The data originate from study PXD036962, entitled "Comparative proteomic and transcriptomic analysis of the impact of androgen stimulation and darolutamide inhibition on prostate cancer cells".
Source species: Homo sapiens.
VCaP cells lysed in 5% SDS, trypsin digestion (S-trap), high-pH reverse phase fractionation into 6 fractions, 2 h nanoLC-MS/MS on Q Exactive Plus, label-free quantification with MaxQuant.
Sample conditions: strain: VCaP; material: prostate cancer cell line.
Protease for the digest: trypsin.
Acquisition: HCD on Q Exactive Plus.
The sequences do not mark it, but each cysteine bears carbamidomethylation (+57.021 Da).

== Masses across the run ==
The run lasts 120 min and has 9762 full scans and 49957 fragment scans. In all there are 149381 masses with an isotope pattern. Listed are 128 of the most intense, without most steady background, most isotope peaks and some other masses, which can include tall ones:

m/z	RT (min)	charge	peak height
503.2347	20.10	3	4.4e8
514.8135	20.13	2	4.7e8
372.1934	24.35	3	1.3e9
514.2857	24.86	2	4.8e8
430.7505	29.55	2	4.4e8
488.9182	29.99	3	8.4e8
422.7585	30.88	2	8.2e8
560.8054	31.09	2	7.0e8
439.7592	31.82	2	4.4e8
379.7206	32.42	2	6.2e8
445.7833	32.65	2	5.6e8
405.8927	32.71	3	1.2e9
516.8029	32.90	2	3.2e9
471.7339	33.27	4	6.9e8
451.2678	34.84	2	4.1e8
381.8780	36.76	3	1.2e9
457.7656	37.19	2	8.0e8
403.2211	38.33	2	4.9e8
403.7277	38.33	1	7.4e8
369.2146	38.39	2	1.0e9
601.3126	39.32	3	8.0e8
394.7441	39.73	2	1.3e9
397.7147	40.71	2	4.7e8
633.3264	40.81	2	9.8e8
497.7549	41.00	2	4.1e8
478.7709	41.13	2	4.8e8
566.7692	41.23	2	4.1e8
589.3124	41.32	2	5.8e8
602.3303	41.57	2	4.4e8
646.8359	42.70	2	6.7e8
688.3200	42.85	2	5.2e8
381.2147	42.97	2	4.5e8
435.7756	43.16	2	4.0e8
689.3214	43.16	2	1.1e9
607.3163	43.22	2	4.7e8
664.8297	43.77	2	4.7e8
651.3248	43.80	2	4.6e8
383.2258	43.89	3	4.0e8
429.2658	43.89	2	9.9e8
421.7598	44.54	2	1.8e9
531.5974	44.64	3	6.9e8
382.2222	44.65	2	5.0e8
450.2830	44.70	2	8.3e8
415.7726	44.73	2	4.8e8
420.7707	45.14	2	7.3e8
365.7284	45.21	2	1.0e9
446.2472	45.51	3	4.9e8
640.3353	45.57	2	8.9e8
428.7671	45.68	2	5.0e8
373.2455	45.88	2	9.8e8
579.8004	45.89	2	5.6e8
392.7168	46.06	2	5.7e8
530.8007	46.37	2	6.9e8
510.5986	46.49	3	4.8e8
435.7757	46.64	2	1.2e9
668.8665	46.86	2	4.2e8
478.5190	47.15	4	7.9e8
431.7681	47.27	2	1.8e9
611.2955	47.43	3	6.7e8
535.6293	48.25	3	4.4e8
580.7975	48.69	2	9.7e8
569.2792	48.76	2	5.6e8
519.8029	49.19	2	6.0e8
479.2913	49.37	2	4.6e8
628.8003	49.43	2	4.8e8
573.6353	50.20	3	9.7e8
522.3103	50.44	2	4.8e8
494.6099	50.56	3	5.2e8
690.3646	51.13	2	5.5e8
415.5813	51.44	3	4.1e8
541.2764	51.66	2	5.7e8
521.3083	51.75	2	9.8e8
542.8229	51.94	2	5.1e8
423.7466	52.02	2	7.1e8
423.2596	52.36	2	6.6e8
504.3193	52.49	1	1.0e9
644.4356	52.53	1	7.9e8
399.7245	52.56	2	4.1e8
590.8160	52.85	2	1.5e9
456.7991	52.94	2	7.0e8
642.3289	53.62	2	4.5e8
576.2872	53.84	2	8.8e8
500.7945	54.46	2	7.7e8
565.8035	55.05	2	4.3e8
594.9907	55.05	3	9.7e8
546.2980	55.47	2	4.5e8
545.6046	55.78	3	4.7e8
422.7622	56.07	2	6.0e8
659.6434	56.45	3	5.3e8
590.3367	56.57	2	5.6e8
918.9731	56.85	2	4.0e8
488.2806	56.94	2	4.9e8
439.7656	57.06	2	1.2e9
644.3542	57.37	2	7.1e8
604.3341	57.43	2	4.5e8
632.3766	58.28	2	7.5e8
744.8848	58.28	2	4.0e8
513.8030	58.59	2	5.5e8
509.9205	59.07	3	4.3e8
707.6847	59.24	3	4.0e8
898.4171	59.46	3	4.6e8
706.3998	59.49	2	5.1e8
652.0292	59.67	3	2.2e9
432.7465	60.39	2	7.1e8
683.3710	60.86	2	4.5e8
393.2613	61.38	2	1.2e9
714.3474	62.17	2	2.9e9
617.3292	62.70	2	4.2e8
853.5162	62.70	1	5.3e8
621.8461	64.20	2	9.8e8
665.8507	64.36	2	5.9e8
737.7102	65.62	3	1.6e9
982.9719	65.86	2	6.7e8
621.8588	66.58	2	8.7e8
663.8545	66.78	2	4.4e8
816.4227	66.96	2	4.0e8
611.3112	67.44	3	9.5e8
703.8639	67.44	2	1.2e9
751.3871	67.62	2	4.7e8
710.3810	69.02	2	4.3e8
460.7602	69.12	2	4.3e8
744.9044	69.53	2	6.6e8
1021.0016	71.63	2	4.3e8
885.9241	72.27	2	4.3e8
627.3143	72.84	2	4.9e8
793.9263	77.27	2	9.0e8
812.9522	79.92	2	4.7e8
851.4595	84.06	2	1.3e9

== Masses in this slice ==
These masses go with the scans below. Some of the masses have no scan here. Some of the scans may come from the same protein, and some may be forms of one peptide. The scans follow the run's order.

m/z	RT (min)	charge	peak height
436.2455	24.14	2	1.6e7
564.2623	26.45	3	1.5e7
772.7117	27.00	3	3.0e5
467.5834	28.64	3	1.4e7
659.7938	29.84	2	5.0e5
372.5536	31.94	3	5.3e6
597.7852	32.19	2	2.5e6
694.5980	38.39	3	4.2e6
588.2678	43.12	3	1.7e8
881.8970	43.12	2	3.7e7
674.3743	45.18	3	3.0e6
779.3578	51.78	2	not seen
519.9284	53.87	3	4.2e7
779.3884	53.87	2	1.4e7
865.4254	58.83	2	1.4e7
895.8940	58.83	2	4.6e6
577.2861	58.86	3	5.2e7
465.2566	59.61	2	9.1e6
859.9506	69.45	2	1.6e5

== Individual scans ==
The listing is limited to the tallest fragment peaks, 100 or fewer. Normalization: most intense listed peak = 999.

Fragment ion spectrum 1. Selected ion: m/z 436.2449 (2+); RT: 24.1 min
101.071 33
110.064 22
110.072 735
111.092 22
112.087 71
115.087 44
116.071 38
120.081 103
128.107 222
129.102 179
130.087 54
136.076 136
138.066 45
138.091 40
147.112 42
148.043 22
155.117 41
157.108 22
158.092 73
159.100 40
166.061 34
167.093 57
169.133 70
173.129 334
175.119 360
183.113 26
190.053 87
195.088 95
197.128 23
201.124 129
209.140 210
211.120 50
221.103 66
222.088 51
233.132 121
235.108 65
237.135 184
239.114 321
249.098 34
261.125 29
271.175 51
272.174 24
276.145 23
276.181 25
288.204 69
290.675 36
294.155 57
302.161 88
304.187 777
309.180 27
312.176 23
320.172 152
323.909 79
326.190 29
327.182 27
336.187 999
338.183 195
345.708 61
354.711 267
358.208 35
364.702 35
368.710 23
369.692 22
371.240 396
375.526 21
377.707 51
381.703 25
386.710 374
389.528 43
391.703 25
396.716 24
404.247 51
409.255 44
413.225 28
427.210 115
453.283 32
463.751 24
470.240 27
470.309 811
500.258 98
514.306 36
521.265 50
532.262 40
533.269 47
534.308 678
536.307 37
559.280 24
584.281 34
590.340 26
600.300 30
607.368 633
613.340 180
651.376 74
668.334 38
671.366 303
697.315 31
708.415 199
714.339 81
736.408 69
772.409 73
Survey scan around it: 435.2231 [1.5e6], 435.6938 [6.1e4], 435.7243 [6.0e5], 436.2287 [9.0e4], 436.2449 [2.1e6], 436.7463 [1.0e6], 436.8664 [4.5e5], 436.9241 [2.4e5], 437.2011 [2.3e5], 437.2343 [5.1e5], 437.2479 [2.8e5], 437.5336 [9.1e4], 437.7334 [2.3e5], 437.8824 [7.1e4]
Fragment annotation:
- y1 +R, 175.119
- y2 +I, 288.204
- y4 +VM[+15.9949], 534.308
- y5 +H, 671.366
- y5++, 336.187
- y6 +T, 772.409
- y6++, 386.710
- b2 +VT, 201.124
- b3 +H, 338.183
- b5 +VM[+15.9949], 584.281
- y1-H2O, 157.108
- y1-NH3, 158.092
- y2-NH3, 271.175
- y3-CH4SO, 371.240
- y4-CH4SO, 470.309
- y5-CH4SO, 607.368
- y5-CH4SO++, 304.187
- y6-CH4SO, 708.415
- y6-CH4SO++, 354.711
- y6-H2O++, 377.707
- b2-H2O, 183.113
- b3-H2O, 320.172
- a2, 173.129
- precursor-CH4SO++, 404.247
- imm(H), 110.072
- imm(R-NH3), 112.087
Top candidate: VTHVM[+15.9949]IR
Estimated probability: 95%

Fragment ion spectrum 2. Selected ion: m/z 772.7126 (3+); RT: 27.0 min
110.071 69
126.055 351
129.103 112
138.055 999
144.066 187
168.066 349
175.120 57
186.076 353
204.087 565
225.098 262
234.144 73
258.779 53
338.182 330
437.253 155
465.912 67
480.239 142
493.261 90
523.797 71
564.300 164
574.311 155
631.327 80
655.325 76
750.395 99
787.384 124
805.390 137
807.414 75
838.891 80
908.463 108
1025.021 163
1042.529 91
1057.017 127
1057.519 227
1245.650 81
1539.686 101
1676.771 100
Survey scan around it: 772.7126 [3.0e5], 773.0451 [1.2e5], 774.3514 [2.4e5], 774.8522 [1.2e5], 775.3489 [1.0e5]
Fragment annotation:
- y2 +SK, 234.144
- y5 +TSA, 493.261
- y6 +A, 564.300
- y8 +SV, 750.395
- y10 +GT, 908.463
- y18, 1676.771
- y18++, 838.891
- b2 +SH, 225.098
- b3 +L, 338.182
- b4 +V, 437.253
- b5 +H, 574.311
- b6 +G, 631.327
- b8 +SS, 805.390
- b10++ +PG, 480.239
- y1-H2O, 129.103
- b8-H2O, 787.384
- HexNAc fragment, 138.055
- HexNAc fragment, 144.066
- HexNAc-2H2O, 168.066
- HexNAc-H2O, 186.076
- HexNAc, 204.087
- Y0++, 1057.017
- imm(H), 110.071
- Y0++ iso1, 1057.519
Top candidate: SHLVHGSSPGVM[+15.9949]GTSVATSASK with O-linked sugar of composition HexNAc1 (+203.079 Da) (unlocalised)
Estimated probability: 90%

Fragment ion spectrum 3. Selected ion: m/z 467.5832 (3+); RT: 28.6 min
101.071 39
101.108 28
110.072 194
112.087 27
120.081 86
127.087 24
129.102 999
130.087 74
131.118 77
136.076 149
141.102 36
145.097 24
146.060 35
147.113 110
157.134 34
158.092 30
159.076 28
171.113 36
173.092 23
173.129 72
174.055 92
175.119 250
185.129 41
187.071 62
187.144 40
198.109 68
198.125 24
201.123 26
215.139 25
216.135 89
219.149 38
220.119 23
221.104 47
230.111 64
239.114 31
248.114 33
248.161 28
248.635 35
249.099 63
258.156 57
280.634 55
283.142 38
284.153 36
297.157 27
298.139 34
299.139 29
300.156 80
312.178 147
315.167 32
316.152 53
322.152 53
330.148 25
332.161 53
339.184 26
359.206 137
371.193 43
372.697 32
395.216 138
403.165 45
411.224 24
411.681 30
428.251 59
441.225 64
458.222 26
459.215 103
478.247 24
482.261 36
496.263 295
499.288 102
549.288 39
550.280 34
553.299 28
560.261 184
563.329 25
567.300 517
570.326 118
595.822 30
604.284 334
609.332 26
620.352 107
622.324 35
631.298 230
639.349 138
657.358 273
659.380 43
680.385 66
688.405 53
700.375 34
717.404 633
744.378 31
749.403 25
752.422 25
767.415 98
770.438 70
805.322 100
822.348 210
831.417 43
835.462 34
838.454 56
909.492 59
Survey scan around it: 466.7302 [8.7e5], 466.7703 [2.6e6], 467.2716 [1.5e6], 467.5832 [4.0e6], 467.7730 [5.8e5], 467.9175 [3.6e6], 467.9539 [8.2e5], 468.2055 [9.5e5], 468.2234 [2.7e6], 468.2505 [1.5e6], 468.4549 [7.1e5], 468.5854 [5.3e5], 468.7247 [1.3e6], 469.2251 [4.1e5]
Fragment annotation:
- y1 +R, 175.119
- y2 +M[+15.9949], 322.152
- y3 +H, 459.215
- y3++, 230.111
- y4 +T, 560.261
- y4++, 280.634
- y5 +A, 631.298
- y5++, 316.152
- y6 +I, 744.378
- y6++, 372.697
- y7 +S, 831.417
- b3 +KGE, 315.167
- b4 +I, 428.251
- b5 +A, 499.288
- b6 +A, 570.326
- b7 +S, 657.358
- b8 +I, 770.438
- y1-NH3, 158.092
- y2-CH4SO, 258.156
- y3-CH4SO, 395.216
- y3-CH4SO++, 198.109
- y4-CH4SO, 496.263
- y4-CH4SO++, 248.635
- y5-CH4SO, 567.300
- y5-CH4SO++, 284.153
- y6-CH4SO, 680.385
- y7-CH4SO, 767.415
- y8-CH4SO, 838.454
- y9-CH4SO, 909.492
- y9-H2O++, 478.247
- b3-H2O, 297.157
- b3-NH3, 298.139
- b4-NH3, 411.224
- b5-NH3, 482.261
- b6-NH3, 553.299
- b7-H2O, 639.349
- b8-H2O, 752.422
- a1, 101.108
- int GEI, 300.156
- int GEIA, 371.193
- imm(H), 110.072
- imm(R-NH3), 112.087
Top candidate: KGEIAASIATHM[+15.9949]R
Estimated probability: 99%

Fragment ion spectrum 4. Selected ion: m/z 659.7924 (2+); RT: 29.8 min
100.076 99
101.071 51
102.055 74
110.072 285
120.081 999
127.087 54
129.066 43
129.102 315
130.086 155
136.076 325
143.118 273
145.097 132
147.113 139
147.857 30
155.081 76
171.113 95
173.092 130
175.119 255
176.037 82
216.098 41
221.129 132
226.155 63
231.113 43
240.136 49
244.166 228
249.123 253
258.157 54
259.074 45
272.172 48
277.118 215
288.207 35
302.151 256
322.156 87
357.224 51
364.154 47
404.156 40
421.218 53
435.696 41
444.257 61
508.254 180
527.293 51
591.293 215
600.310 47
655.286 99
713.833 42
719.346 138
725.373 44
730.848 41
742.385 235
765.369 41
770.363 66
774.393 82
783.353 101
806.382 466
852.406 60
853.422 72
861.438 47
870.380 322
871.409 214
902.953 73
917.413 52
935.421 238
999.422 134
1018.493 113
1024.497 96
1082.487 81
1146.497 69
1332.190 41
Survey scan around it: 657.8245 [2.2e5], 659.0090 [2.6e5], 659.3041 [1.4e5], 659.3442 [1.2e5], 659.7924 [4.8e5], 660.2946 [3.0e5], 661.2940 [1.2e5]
Fragment annotation:
- y1 +R, 175.119
- y2 +M[+15.9949], 322.156
- y3 +V, 421.218
- y4 +S, 508.254
- y5 +M[+15.9949], 655.286
- y6 +Q, 783.353
- y7 +S, 870.380
- y7++, 435.696
- y8 +E, 999.422
- y9 +F, 1146.497
- b2 +AT, 173.092
- y2-CH4SO, 258.157
- y3-CH4SO, 357.224
- y4-CH4SO, 444.257
- y5-CH4SO, 591.293
- y6-CH4SO, 719.346
- y7-CH4SO, 806.382
- y8-CH4SO, 935.421
- y9-CH4SO, 1082.487
- b2-H2O, 155.081
- b3-H2O, 302.151
- a2, 145.097
- imm(Q), 101.071
- imm(E), 102.055
- imm(F), 120.081
Top candidate: ATFESQM[+15.9949]SVM[+15.9949]R
Estimated probability: 99%

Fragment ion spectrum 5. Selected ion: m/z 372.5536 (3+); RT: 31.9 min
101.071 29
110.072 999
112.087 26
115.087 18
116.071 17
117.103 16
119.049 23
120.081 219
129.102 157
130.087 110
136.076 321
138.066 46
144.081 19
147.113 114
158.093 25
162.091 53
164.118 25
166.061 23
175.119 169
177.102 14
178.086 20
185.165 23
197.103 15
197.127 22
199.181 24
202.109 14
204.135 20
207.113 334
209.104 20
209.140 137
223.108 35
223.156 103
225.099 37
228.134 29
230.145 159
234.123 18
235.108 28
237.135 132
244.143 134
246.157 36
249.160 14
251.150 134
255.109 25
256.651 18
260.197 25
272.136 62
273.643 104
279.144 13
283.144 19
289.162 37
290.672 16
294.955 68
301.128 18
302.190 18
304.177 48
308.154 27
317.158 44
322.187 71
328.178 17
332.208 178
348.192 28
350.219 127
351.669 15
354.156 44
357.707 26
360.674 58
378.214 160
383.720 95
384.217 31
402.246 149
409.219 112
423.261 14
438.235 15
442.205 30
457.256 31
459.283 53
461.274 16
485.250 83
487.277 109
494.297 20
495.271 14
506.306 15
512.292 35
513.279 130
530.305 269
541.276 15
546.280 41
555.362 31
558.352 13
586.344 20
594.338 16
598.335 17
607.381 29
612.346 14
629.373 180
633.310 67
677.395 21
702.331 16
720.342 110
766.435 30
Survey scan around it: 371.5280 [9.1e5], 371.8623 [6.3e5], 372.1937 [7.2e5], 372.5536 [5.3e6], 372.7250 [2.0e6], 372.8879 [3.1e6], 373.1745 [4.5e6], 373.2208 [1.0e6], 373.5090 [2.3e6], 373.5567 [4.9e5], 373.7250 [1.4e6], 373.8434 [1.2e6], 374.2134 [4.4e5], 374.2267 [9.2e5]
Fragment annotation:
- y1 +R, 175.119
- y2 +N, 289.162
- y3 +L, 402.246
- y4 +Q, 530.305
- y5 +V, 629.373
- y6 +H, 766.435
- y6++, 383.720
- b2 +HV, 237.135
- b3 +L, 350.219
- b4 +H, 487.277
- b4++, 244.143
- b5 +V, 586.344
- b6++ +Q, 357.707
- y1-NH3, 158.093
- y2-NH3, 272.136
- y4-H2O, 512.292
- y4-NH3, 513.279
- y5-NH3, 612.346
- b3-H2O, 332.208
- a2, 209.140
- a4, 459.283
- a5, 558.352
- int LH-CO, 223.156
- int VQ, 228.134
- int LH, 251.150
- imm(Q), 101.071
- imm(H), 110.072
- imm(R-NH3), 112.087
Top candidate: HVLHVQLNR
Estimated probability: 99%

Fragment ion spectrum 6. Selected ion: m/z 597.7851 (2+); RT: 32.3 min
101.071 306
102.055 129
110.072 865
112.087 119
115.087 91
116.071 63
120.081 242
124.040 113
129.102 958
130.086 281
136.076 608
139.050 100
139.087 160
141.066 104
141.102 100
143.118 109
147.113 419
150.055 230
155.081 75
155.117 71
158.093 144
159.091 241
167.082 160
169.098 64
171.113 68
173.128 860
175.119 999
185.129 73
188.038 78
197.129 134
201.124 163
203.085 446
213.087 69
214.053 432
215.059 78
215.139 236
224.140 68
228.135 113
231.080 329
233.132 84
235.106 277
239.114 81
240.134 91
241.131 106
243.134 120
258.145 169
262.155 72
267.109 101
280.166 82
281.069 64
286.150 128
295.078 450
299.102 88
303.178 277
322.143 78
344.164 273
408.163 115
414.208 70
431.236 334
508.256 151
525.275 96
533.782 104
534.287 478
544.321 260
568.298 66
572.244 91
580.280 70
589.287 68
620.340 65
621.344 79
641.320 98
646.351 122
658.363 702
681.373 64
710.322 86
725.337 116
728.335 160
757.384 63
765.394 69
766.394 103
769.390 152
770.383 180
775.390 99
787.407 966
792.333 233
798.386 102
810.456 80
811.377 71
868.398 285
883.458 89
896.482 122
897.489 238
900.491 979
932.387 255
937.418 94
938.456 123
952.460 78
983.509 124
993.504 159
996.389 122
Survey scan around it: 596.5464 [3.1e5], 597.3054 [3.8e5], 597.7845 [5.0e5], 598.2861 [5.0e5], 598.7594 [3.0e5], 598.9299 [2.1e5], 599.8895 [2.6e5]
Fragment annotation:
- y1 +R, 175.119
- y2 +Q, 303.178
- y3 +Q, 431.236
- y4 +L, 544.321
- y5 +N, 658.363
- y6 +E, 787.407
- y7 +L, 900.491
- b2 +M[+15.9949]M[+15.9949], 295.078
- b3 +L, 408.163
- y1-NH3, 158.093
- y2-NH3, 286.150
- y3-NH3, 414.208
- y6-H2O, 769.390
- y6-NH3, 770.383
- y7-NH3, 883.458
- b2-CH4SO, 231.080
- b3-CH4SO, 344.164
- imm(Q), 101.071
- imm(E), 102.055
- imm(R-NH3), 112.087
Top candidate: M[+15.9949]M[+15.9949]LENLQQR
Estimated probability: 99%

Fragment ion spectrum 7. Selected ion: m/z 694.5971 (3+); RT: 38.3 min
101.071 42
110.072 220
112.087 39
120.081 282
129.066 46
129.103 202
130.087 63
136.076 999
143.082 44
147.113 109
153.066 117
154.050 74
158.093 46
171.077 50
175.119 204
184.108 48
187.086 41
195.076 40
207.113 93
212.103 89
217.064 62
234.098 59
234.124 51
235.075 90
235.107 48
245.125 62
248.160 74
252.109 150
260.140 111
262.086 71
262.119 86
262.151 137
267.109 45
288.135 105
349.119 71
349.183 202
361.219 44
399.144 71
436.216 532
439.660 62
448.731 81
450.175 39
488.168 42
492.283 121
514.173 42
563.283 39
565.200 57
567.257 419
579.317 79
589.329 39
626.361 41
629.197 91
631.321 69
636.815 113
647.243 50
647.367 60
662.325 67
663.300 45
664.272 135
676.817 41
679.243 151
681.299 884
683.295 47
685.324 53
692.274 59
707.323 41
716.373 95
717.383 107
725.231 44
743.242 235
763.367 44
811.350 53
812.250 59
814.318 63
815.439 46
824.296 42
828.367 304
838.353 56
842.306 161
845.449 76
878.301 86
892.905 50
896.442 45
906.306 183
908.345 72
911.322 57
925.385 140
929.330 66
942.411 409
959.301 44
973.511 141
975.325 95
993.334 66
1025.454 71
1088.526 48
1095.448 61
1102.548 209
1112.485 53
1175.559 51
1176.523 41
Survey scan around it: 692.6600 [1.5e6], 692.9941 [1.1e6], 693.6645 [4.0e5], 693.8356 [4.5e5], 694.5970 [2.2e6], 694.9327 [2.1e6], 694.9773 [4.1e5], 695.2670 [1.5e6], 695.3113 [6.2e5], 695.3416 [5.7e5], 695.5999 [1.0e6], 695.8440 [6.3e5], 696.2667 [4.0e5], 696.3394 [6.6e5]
Fragment annotation:
- y1 +R, 175.119
- y2 +S, 262.151
- y3 +S, 349.183
- y4 +S, 436.216
- y5 +M, 567.257
- y6 +N, 681.299
- y7 +F, 828.367
- y8 +N, 942.411
- b3 +GGH, 252.109
- b4 +M[+15.9949], 399.144
- b5 +D, 514.173
- b6 +D, 629.197
- b8 +GG, 743.242
- b9 +Y, 906.306
- b10 +S, 993.334
- y1-NH3, 158.093
- y2-NH3, 245.125
- y6-NH3, 664.272
- y8-NH3, 925.385
- y9-CH4SO, 1025.454
- y10-CH4SO, 1112.485
- b3-H2O, 234.098
- b5-CH4SO, 450.175
- b6-CH4SO, 565.200
- b8-CH4SO, 679.243
- b8-H2O, 725.231
- b9-CH4SO, 842.306
- b10-H2O, 975.325
- b10-H2O++, 488.168
- int SM[+15.9949]-H2O, 217.064
- int NF-CO, 234.124
- int SM[+15.9949], 235.075
- int M[+15.9949]N, 262.086
- int NF, 262.119
- int SM[+15.9949]N, 349.119
- imm(H), 110.072
- imm(R-NH3), 112.087
- imm(F), 120.081
- imm(Y), 136.076
Top candidate: GGHM[+15.9949]DDGGYSM[+15.9949]NFNMSSSR
Estimated probability: 99%

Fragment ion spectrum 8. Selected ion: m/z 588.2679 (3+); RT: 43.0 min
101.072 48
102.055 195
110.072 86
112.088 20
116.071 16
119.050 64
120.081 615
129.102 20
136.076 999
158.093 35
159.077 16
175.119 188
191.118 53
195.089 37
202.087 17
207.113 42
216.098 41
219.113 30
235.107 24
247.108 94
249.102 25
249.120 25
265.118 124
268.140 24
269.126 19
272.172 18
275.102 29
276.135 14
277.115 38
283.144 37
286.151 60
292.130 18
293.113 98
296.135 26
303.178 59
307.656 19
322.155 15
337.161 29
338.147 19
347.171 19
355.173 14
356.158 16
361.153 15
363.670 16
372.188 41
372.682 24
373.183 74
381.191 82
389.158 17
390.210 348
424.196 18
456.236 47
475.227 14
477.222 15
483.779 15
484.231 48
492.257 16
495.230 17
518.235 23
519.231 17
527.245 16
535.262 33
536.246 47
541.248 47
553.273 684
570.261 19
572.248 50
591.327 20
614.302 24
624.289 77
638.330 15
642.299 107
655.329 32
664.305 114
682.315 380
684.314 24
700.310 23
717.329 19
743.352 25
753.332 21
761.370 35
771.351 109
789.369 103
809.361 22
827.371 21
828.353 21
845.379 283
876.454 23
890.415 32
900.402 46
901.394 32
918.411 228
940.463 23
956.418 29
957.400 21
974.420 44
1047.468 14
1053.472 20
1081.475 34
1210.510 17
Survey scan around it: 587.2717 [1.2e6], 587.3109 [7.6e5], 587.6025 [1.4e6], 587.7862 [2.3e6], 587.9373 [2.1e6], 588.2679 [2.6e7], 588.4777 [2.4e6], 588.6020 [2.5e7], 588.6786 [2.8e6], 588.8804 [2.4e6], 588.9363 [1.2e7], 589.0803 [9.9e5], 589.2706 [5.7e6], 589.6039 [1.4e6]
Fragment annotation:
- y1 +R, 175.119
- y2 +Q, 303.178
- y3 +S, 390.210
- y4 +Y, 553.273
- y5 +E, 682.315
- y6 +Y, 845.379
- y7 +E, 974.420
- b2 +FA, 219.113
- b3 +Q, 347.171
- b4 +H, 484.231
- b5 +G, 541.248
- b6 +T, 642.299
- b7 +F, 789.369
- b8 +E, 918.411
- b9 +Y, 1081.475
- b10 +E, 1210.510
- y1-NH3, 158.093
- y2-NH3, 286.151
- y3-NH3, 373.183
- y4-H2O, 535.262
- y4-NH3, 536.246
- y5-H2O, 664.305
- y6-H2O, 827.371
- y6-NH3, 828.353
- y7-H2O, 956.418
- y7-NH3, 957.400
- b6-H2O, 624.289
- b7-H2O, 771.351
- b8-H2O, 900.402
- a2, 191.118
- a4, 456.236
- a6, 614.302
- a7, 761.370
- a8, 890.415
- int GT, 159.077
- int HG, 195.089
- int SQ, 216.098
- int EY-CO, 265.118
- int EY-H2O, 275.102
- int EY, 293.113
- int HGT, 296.135
- int AQH, 337.161
- int QHGT, 424.196
- imm(Q), 101.072
- imm(E), 102.055
- imm(H), 110.072
- imm(R-NH3), 112.088
- imm(F), 120.081
- imm(Y), 136.076
Top candidate: FAQHGTFEYEYSQR
Estimated probability: 99%

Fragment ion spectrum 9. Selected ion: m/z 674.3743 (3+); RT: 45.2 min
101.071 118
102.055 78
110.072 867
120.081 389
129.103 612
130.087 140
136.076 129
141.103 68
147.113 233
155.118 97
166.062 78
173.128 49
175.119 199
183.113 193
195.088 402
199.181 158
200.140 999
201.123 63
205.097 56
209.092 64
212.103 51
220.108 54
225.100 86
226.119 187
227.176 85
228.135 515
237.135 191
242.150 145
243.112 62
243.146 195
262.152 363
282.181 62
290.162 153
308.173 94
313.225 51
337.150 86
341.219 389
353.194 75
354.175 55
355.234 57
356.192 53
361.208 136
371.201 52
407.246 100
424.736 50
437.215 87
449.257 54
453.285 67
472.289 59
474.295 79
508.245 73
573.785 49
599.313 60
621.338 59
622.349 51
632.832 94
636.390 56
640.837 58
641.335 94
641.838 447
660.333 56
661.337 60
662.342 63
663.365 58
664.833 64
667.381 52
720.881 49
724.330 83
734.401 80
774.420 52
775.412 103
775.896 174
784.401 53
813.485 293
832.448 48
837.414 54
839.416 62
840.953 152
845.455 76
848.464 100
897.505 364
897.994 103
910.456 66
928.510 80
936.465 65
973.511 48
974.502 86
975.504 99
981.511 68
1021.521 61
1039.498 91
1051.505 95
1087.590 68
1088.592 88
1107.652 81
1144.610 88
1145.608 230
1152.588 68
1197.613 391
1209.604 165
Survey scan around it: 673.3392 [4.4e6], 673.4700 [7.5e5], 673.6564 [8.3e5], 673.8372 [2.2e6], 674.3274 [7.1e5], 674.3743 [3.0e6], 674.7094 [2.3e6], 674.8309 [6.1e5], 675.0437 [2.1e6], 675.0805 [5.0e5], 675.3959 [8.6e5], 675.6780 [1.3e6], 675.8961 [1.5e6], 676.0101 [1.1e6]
Fragment annotation:
- y1 +K, 147.113
- y3 +VD, 361.208
- y4 +I, 474.295
- y7 +PNK, 813.485
- y7++, 407.246
- y8 +D, 928.510
- y11 +PGD, 1197.613
- y11++, 599.313
- y12++ +K, 663.365
- y14++ +QN, 784.401
- y15++ +I, 840.953
- y16++ +L, 897.505
- b2 +NL, 228.135
- b3 +L, 341.219
- b14++, 774.420
- y1-H2O, 129.103
- y1-NH3, 130.087
- y14-H2O++, 775.412
- y14-NH3++, 775.896
- y15-NH3++, 832.448
- a2, 200.140
- a3, 313.225
- int LIQ, 355.234
- int IQN, 356.192
- int PNKI, 453.285
- int PNKIVD, 667.381
- imm(Q), 101.071
Top candidate: NLLIQNKPGDDPNKIVDK
Estimated probability: 99%
Probably co-isolated: HGLEAISIM[+15.9949]DSR, 2+, precursor 672.83. Ions: y1 175.119, b2 195.088, y2 262.152, b3 308.173, b4 437.215, b6 621.338, y6 724.330, y7 837.414

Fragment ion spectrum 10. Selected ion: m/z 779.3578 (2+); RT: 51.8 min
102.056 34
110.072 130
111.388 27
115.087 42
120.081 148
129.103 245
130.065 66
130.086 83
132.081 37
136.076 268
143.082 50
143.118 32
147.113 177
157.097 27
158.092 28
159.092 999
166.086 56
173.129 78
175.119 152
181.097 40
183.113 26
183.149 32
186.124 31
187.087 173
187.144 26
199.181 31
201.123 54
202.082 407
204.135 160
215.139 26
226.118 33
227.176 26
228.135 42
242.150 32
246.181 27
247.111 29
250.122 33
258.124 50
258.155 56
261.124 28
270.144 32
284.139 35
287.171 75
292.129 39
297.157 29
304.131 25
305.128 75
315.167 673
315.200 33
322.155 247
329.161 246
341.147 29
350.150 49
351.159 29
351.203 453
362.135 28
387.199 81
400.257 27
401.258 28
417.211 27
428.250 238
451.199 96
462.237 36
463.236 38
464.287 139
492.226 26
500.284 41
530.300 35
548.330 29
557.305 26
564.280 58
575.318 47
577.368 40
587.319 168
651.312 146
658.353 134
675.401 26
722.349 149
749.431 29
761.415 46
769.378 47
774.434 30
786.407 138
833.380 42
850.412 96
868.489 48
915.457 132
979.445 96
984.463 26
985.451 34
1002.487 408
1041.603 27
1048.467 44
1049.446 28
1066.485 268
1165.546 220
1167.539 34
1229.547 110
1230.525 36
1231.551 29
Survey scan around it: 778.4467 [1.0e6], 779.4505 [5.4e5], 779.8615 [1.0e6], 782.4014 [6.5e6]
Fragment annotation:
- y1 +R, 175.119
- y2 +M[+15.9949], 322.155
- y3 +E, 451.199
- y4 +I, 564.280
- y5 +S, 651.312
- y6 +A, 722.349
- y7 +Q, 850.412
- y8 +E, 979.445
- y9 +S, 1066.485
- y10 +Y, 1229.547
- b2 +AA, 143.082
- b3 +W, 329.161
- b4 +Y, 492.226
- y1-NH3, 158.092
- y2-CH4SO, 258.155
- y2-NH3, 305.128
- y3-CH4SO, 387.199
- y4-CH4SO, 500.284
- y5-CH4SO, 587.319
- y6-CH4SO, 658.353
- y7-CH4SO, 786.407
- y7-NH3, 833.380
- y8-CH4SO, 915.457
- y9-CH4SO, 1002.487
- y9-H2O, 1048.467
- y9-NH3, 1049.446
- y10-CH4SO, 1165.546
- a2, 115.087
- imm(E), 102.056
- imm(Y), 136.076
- imm(W), 159.092
Top candidate: AAWYSEQASIEM[+15.9949]R
Estimated probability: 99%

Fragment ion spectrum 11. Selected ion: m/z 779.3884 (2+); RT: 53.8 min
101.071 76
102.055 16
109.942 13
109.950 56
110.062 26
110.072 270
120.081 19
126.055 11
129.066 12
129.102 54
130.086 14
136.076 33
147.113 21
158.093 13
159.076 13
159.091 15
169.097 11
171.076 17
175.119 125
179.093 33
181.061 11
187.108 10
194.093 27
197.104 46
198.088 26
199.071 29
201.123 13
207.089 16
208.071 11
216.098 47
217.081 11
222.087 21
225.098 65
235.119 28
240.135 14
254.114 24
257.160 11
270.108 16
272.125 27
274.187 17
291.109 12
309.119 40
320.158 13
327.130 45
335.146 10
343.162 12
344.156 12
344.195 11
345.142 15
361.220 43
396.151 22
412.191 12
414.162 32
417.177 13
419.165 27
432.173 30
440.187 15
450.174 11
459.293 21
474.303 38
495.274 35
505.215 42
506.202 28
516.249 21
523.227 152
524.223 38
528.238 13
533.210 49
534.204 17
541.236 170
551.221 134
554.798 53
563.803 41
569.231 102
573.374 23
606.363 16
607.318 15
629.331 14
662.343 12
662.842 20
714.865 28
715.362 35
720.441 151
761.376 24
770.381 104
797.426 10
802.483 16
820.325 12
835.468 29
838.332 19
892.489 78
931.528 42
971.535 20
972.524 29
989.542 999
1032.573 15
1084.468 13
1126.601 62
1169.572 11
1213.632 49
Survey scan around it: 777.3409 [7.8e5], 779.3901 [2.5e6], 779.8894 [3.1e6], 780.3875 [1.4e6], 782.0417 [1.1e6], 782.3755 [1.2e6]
Fragment annotation:
- y1 +R, 175.119
- y2 +V, 274.187
- y3 +S, 361.220
- y4 +L, 474.303
- y5 +V, 573.374
- y6 +F, 720.441
- y7 +D, 835.468
- y8 +G, 892.489
- y9 +P, 989.542
- y9++, 495.274
- y10 +H, 1126.601
- y10++, 563.803
- y11 +S, 1213.632
- y11++, 607.318
- y13++ +SQ, 714.865
- b2 +ES, 217.081
- b3 +Q, 345.142
- b4 +S, 432.173
- b5 +H, 569.231
- b8 +PGD, 838.332
- b10 +FV, 1084.468
- y1-NH3, 158.093
- y2-NH3, 257.160
- y3-NH3, 344.195
- y9-H2O, 971.535
- y9-NH3, 972.524
- y10-H2O++, 554.798
- y12-H2O++, 662.343
- y12-NH3++, 662.842
- b2-H2O, 199.071
- b3-H2O, 327.130
- b4-H2O, 414.162
- b5-H2O, 551.221
- b8-H2O, 820.325
- a1, 102.055
- a5, 541.236
- precursor-H2O++, 770.381
- int SV-H2O, 169.097
- int SV, 187.108
- int SH-CO, 197.104
- int SQ-H2O, 198.088
- int LS, 201.123
- int SH-H2O, 207.089
- int SQ, 216.098
- int SH, 225.098
- int HP, 235.119
- int PGD, 270.108
- int PGDF, 417.177
- int SQSH, 440.187
- int PGDFV, 516.249
- int PGDFVL, 629.331
- imm(Q), 101.071
- imm(H), 110.072
- imm(F), 120.081
- y13++ iso1, 715.362
Top candidate: ESQSHPGDFVLSVR
Estimated probability: 99%

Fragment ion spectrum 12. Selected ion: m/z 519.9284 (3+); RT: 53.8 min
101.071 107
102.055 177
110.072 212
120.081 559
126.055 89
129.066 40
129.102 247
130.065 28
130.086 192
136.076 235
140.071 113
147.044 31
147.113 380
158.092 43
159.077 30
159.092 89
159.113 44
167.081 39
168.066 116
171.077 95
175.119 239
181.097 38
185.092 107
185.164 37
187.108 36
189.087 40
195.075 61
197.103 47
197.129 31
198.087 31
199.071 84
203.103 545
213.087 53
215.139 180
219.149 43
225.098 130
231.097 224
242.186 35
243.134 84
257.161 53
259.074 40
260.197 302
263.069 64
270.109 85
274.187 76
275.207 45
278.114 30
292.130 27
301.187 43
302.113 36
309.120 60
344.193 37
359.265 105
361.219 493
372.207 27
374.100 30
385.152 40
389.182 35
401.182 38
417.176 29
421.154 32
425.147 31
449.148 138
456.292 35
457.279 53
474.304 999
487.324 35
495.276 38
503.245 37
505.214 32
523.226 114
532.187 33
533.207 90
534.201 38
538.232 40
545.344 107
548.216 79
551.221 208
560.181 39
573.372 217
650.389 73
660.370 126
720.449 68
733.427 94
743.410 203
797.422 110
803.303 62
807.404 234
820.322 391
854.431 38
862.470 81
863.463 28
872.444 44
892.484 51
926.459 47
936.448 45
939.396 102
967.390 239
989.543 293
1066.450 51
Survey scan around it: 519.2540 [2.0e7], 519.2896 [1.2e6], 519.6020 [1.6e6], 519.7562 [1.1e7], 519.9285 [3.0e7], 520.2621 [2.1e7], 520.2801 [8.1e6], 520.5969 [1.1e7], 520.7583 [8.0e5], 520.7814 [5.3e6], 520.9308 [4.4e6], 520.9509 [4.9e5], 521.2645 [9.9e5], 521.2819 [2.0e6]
Same neutral mass as scan 11, in a different charge state and at about the same time. Shared peaks include that scan's y1, y2, y3, y4, y5, y8, y9 and y9++.
Fragment annotation:
- y1 +R, 175.119
- y2 +V, 274.187
- y3 +S, 361.219
- y4 +L, 474.304
- y5 +V, 573.372
- y8 +GDF, 892.484
- y9 +P, 989.543
- y9++, 495.276
- y1-NH3, 158.092
- y2-NH3, 257.161
- y3-NH3, 344.193
- y4-H2O, 456.292
- y4-NH3, 457.279
- b2-H2O, 199.071
- b5-H2O, 551.221
- b8-H2O, 820.322
- b9-H2O, 967.390
- b10-H2O, 1066.450
- a1, 102.055
- a2, 189.087
- int SV-CO, 159.113
- int SV, 187.108
- int SH-CO, 197.103
- int SH, 225.098
- int PGD, 270.109
- int PGDF, 417.176
- imm(Q), 101.071
- imm(H), 110.072
- imm(F), 120.081
Top candidate: ESQSHPGDFVLSVR
Estimated probability: 99%
Probably co-isolated: TEM[+15.9949]DWVLK, 2+, precursor 519.25. Ions: y1 147.113, b2 231.097, y2 260.197, y3 359.265, y4 545.344, y5 660.370, y6 807.404, y7 936.448

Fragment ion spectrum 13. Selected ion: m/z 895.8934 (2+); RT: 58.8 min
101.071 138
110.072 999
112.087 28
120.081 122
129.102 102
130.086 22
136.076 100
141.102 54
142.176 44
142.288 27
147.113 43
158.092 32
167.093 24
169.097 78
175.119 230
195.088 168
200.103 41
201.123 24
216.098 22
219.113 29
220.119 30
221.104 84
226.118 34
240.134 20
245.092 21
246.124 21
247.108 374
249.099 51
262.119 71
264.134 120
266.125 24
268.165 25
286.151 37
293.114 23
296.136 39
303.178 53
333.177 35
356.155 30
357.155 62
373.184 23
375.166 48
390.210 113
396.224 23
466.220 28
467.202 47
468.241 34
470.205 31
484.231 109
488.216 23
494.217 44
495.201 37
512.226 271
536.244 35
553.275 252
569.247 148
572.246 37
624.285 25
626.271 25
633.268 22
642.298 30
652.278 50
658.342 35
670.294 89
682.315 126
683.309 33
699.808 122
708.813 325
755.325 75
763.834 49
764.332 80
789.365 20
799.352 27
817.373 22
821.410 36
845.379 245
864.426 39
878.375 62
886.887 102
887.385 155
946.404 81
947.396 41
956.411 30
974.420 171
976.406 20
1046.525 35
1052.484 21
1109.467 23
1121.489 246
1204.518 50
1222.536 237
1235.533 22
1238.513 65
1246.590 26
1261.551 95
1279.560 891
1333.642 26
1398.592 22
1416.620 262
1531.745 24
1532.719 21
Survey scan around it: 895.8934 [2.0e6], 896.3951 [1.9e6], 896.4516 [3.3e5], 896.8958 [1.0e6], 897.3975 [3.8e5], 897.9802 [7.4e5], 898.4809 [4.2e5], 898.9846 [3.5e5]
Compared with scan 8, the neutral mass is about 27.99 Da heavier. Recurring here: scan 8's y1, y2, y3, y4, y5, y6 and y7. Shifted by that mass: scan 8's b2 to 247.108, b3 to 375.166, b4 to 512.226, b5 to 569.247, b6 to 670.294.
Fragment annotation:
- y1 +R, 175.119
- y2 +Q, 303.178
- y3 +S, 390.210
- y4 +Y, 553.275
- y5 +E, 682.315
- y6 +Y, 845.379
- y7 +E, 974.420
- y8 +F, 1121.489
- y9 +T, 1222.536
- y10 +G, 1279.560
- y11 +H, 1416.620
- y11++, 708.813
- b2 +[+27.9949]-FA, 247.108
- b3 +Q, 375.166
- b4 +H, 512.226
- b5 +G, 569.247
- b6 +T, 670.294
- b8 +FE, 946.404
- b9 +Y, 1109.467
- b10 +E, 1238.513
- y1-NH3, 158.092
- y2-NH3, 286.151
- y3-NH3, 373.184
- y4-NH3, 536.244
- y7-H2O, 956.411
- y9-H2O, 1204.518
- y10-H2O, 1261.551
- y11-H2O++, 699.808
- y12-H2O++, 763.834
- y12-NH3++, 764.332
- b3-H2O, 357.155
- b4-H2O, 494.217
- b4-NH3, 495.201
- b6-H2O, 652.278
- b7-H2O, 799.352
- a2, 219.113
- a4, 484.231
- a6, 642.298
- precursor-H2O++, 886.887
- precursor-NH3++, 887.385
- int HG-CO, 167.093
- int HG, 195.088
- int AQ, 200.103
- int SQ, 216.098
- int QH, 266.125
- int EY, 293.114
- int HGT, 296.136
- imm(Q), 101.071
- imm(H), 110.072
- imm(R-NH3), 112.087
- imm(F), 120.081
- imm(Y), 136.076
Top candidate: [+27.9949]-FAQHGTFEYEYSQR
Estimated probability: 85%
Other possibilities: something unlisted [15%]

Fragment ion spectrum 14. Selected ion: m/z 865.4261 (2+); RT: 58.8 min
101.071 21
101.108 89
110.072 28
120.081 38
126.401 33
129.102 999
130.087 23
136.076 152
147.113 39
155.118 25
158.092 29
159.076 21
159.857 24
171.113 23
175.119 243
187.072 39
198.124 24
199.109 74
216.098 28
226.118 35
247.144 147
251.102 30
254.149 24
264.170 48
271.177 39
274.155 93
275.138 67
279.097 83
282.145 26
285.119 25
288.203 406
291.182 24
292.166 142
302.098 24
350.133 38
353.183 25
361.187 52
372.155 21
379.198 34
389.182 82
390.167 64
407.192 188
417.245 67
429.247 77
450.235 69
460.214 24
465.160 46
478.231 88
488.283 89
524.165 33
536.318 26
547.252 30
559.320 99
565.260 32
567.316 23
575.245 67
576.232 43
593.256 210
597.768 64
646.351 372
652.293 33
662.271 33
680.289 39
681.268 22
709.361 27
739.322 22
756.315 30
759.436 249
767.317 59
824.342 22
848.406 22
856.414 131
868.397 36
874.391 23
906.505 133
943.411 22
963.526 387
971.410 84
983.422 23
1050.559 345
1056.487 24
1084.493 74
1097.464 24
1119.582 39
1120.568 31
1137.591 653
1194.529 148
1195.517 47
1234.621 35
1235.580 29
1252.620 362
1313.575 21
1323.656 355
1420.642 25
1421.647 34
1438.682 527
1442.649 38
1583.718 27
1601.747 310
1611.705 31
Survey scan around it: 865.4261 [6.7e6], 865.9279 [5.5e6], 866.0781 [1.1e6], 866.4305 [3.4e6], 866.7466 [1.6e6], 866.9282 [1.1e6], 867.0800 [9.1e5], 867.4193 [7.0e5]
Fragment annotation:
- y1 +R, 175.119
- y2 +L, 288.203
- y3 +E, 417.245
- y4 +A, 488.283
- y5 +A, 559.320
- y6 +S, 646.351
- y7 +I, 759.436
- y8 +F, 906.505
- y9 +G, 963.526
- y10 +S, 1050.559
- y11 +S, 1137.591
- y12 +D, 1252.620
- y13 +A, 1323.656
- y14 +D, 1438.682
- y15 +Y, 1601.747
- b2 +KY, 292.166
- b3 +D, 407.192
- b4 +A, 478.231
- b5 +D, 593.256
- b6 +S, 680.289
- b7 +S, 767.317
- b8 +G, 824.342
- b9 +F, 971.410
- b10 +I, 1084.493
- b14, 1442.649
- y1-NH3, 158.092
- y2-NH3, 271.177
- y11-H2O, 1119.582
- y11-NH3, 1120.568
- y12-NH3, 1235.580
- y14-NH3, 1421.647
- b2-H2O, 274.155
- b2-NH3, 275.138
- b3-H2O, 389.182
- b3-NH3, 390.167
- b5-H2O, 575.245
- b5-NH3, 576.232
- a1, 101.108
- a2, 264.170
- a3, 379.198
- a4, 450.235
- a5, 565.260
- a6, 652.293
- a7, 739.322
- a9, 943.411
- precursor-H2O++, 856.414
- int SA, 159.076
- int DA, 187.072
- int YD-CO, 251.102
- int YD, 279.097
- int DAD, 302.098
- int YDA, 350.133
- int YDAD, 465.160
- imm(F), 120.081
- imm(Y), 136.076
Top candidate: KYDADSSGFISAAELR
Estimated probability: 99%

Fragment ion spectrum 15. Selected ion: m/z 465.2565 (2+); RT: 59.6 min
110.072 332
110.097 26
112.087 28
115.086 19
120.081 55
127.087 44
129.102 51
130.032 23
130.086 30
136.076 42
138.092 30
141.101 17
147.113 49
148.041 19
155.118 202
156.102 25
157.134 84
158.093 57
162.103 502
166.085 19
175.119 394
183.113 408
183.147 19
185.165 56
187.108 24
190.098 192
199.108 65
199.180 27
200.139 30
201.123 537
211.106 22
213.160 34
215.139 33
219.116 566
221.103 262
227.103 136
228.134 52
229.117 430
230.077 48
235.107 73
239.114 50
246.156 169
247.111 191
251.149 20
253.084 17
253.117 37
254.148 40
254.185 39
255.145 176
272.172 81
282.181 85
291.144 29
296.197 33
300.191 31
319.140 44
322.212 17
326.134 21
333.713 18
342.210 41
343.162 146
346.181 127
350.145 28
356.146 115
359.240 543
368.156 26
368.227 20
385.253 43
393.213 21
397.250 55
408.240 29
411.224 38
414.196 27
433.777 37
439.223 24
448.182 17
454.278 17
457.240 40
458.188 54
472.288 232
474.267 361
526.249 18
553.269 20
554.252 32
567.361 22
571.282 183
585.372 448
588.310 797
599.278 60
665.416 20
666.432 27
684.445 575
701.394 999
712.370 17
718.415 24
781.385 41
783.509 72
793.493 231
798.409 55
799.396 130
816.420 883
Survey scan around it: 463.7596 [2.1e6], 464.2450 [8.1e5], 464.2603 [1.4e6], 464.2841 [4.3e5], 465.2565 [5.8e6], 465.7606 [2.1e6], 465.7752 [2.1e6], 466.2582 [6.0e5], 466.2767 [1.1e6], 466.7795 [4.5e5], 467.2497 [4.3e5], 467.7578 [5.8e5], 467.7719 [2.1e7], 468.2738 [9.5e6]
Fragment annotation:
- y1 +R, 175.119
- y2 +A, 246.156
- y3 +L, 359.240
- y4 +D, 474.267
- y5 +N, 588.310
- y6 +L, 701.394
- y7 +D, 816.420
- b2 +LD, 229.117
- y1-NH3, 158.093
- y3-NH3, 342.210
- y4-NH3, 457.240
- y7-H2O, 798.409
- y7-NH3, 799.396
- b2-H2O, 211.106
- b4-NH3, 439.223
- a2, 201.123
- int LN-CO, 200.139
- int LN, 228.134
- int ND, 230.077
- int DLN, 343.162
- int NDLA, 414.196
- int DLND, 458.188
- imm(R-NH3), 112.087
Top candidate: LDLNDLAR
Estimated probability: 99%
Probably co-isolated: M[+15.9949]VVLSLPR, 2+, precursor 465.78. Ions: b2 247.111, y2 272.172, b3 346.181, y3 385.253, y4 472.288, y5 585.372, y6 684.445, y7 783.509

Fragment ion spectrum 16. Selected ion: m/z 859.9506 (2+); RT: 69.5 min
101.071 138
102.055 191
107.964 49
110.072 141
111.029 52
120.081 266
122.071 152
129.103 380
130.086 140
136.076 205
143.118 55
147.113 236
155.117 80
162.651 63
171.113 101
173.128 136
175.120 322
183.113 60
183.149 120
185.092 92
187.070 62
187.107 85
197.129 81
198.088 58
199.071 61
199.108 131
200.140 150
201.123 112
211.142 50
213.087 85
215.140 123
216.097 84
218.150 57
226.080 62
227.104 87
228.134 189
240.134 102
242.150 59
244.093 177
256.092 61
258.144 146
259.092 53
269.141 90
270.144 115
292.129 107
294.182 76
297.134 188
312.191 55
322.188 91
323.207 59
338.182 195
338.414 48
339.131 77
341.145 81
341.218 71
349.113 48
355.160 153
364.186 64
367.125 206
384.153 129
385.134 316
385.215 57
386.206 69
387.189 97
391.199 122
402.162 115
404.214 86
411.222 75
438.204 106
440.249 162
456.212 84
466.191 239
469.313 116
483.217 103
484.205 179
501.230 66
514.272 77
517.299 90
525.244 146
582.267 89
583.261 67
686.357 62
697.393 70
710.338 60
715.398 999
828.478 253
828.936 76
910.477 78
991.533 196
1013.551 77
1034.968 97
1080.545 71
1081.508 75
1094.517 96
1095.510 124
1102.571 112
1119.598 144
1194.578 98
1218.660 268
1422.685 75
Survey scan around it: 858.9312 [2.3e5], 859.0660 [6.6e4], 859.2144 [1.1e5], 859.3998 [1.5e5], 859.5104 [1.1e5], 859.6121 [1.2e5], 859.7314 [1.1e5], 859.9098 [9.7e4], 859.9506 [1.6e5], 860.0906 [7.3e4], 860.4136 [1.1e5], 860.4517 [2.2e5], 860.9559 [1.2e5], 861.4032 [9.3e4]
Fragment annotation:
- y1 +K, 147.113
- y3 +QE, 404.214
- y4 +L, 517.299
- y6 +PT, 715.398
- y7 +L, 828.478
- y8 +Y, 991.533
- y9 +Q, 1119.598
- y10 +V, 1218.660
- b2 +QN[+0.9840], 244.093
- b4 +GT, 402.162
- b5 +V, 501.230
- y1-H2O, 129.103
- y1-NH3, 130.086
- y2-H2O, 258.144
- y3-H2O, 386.206
- y3-NH3, 387.189
- y6-H2O, 697.393
- y9-NH3, 1102.571
- b2-H2O, 226.080
- b4-H2O, 384.153
- b4-NH3, 385.134
- b5-H2O, 483.217
- b5-NH3, 484.205
- b7-H2O, 710.338
- a1, 101.071
- a2, 216.097
- int LPT-H2O, 294.182
- int LPT, 312.191
- int VQY, 391.199
- int PTLQ, 440.249
- imm(E), 102.055
- imm(Y), 136.076
Top candidate: QN[+0.9840]GTVVQYLPTLQEK
Estimated probability: 98%

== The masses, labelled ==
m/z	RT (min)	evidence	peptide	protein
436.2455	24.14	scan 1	VTHVM[+15.9949]IR	PTPN11
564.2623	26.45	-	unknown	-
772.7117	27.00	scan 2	SHLVHGSSPGVM[+15.9949]GTSVATSASK and O-linked sugar of composition HexNAc1 (+203.079 Da), position not fixed by the fragments	NUP214
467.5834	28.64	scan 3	KGEIAASIATHM[+15.9949]R	SCO1
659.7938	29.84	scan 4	ATFESQM[+15.9949]SVM[+15.9949]R	PI4K2B
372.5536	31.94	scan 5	HVLHVQLNR	ECH1
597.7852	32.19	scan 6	M[+15.9949]M[+15.9949]LENLQQR	UPF2
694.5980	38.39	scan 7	GGHM[+15.9949]DDGGYSM[+15.9949]NFNMSSSR	RBMX (or a close relative)
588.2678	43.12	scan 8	FAQHGTFEYEYSQR	SFPQ
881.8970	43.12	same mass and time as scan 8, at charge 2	FAQHGTFEYEYSQR	SFPQ
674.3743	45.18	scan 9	NLLIQNKPGDDPNKIVDK	NUP214
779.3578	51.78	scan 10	AAWYSEQASIEM[+15.9949]R	CTBP1
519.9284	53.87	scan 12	ESQSHPGDFVLSVR	PTPN11
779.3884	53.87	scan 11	ESQSHPGDFVLSVR	PTPN11
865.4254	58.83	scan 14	KYDADSSGFISAAELR	SCGN
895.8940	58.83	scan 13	[+27.9949]-FAQHGTFEYEYSQR	SFPQ
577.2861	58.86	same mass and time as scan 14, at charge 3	KYDADSSGFISAAELR	SCGN
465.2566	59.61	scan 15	LDLNDLAR	SCGN
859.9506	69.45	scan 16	QN[+0.9840]GTVVQYLPTLQEK	NUP214

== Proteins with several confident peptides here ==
- Scans 1, 11 and 12: 2 peptides of Tyrosine-protein phosphatase non-receptor type 11 (PTPN11, Q06124). These scans cover residues 139-152 and 167-173 of its 593 residues.
- Scans 2, 9 and 16: 3 peptides of Nuclear pore complex protein Nup214 (NUP214, P35658). These scans cover residues 66-83, 212-226 and 1038-1059 of its 2090 residues.
- Scans 14 and 15: 2 peptides of Secretagogin (SCGN, O76038). These scans cover residues 116-131 and 169-176 of its 276 residues.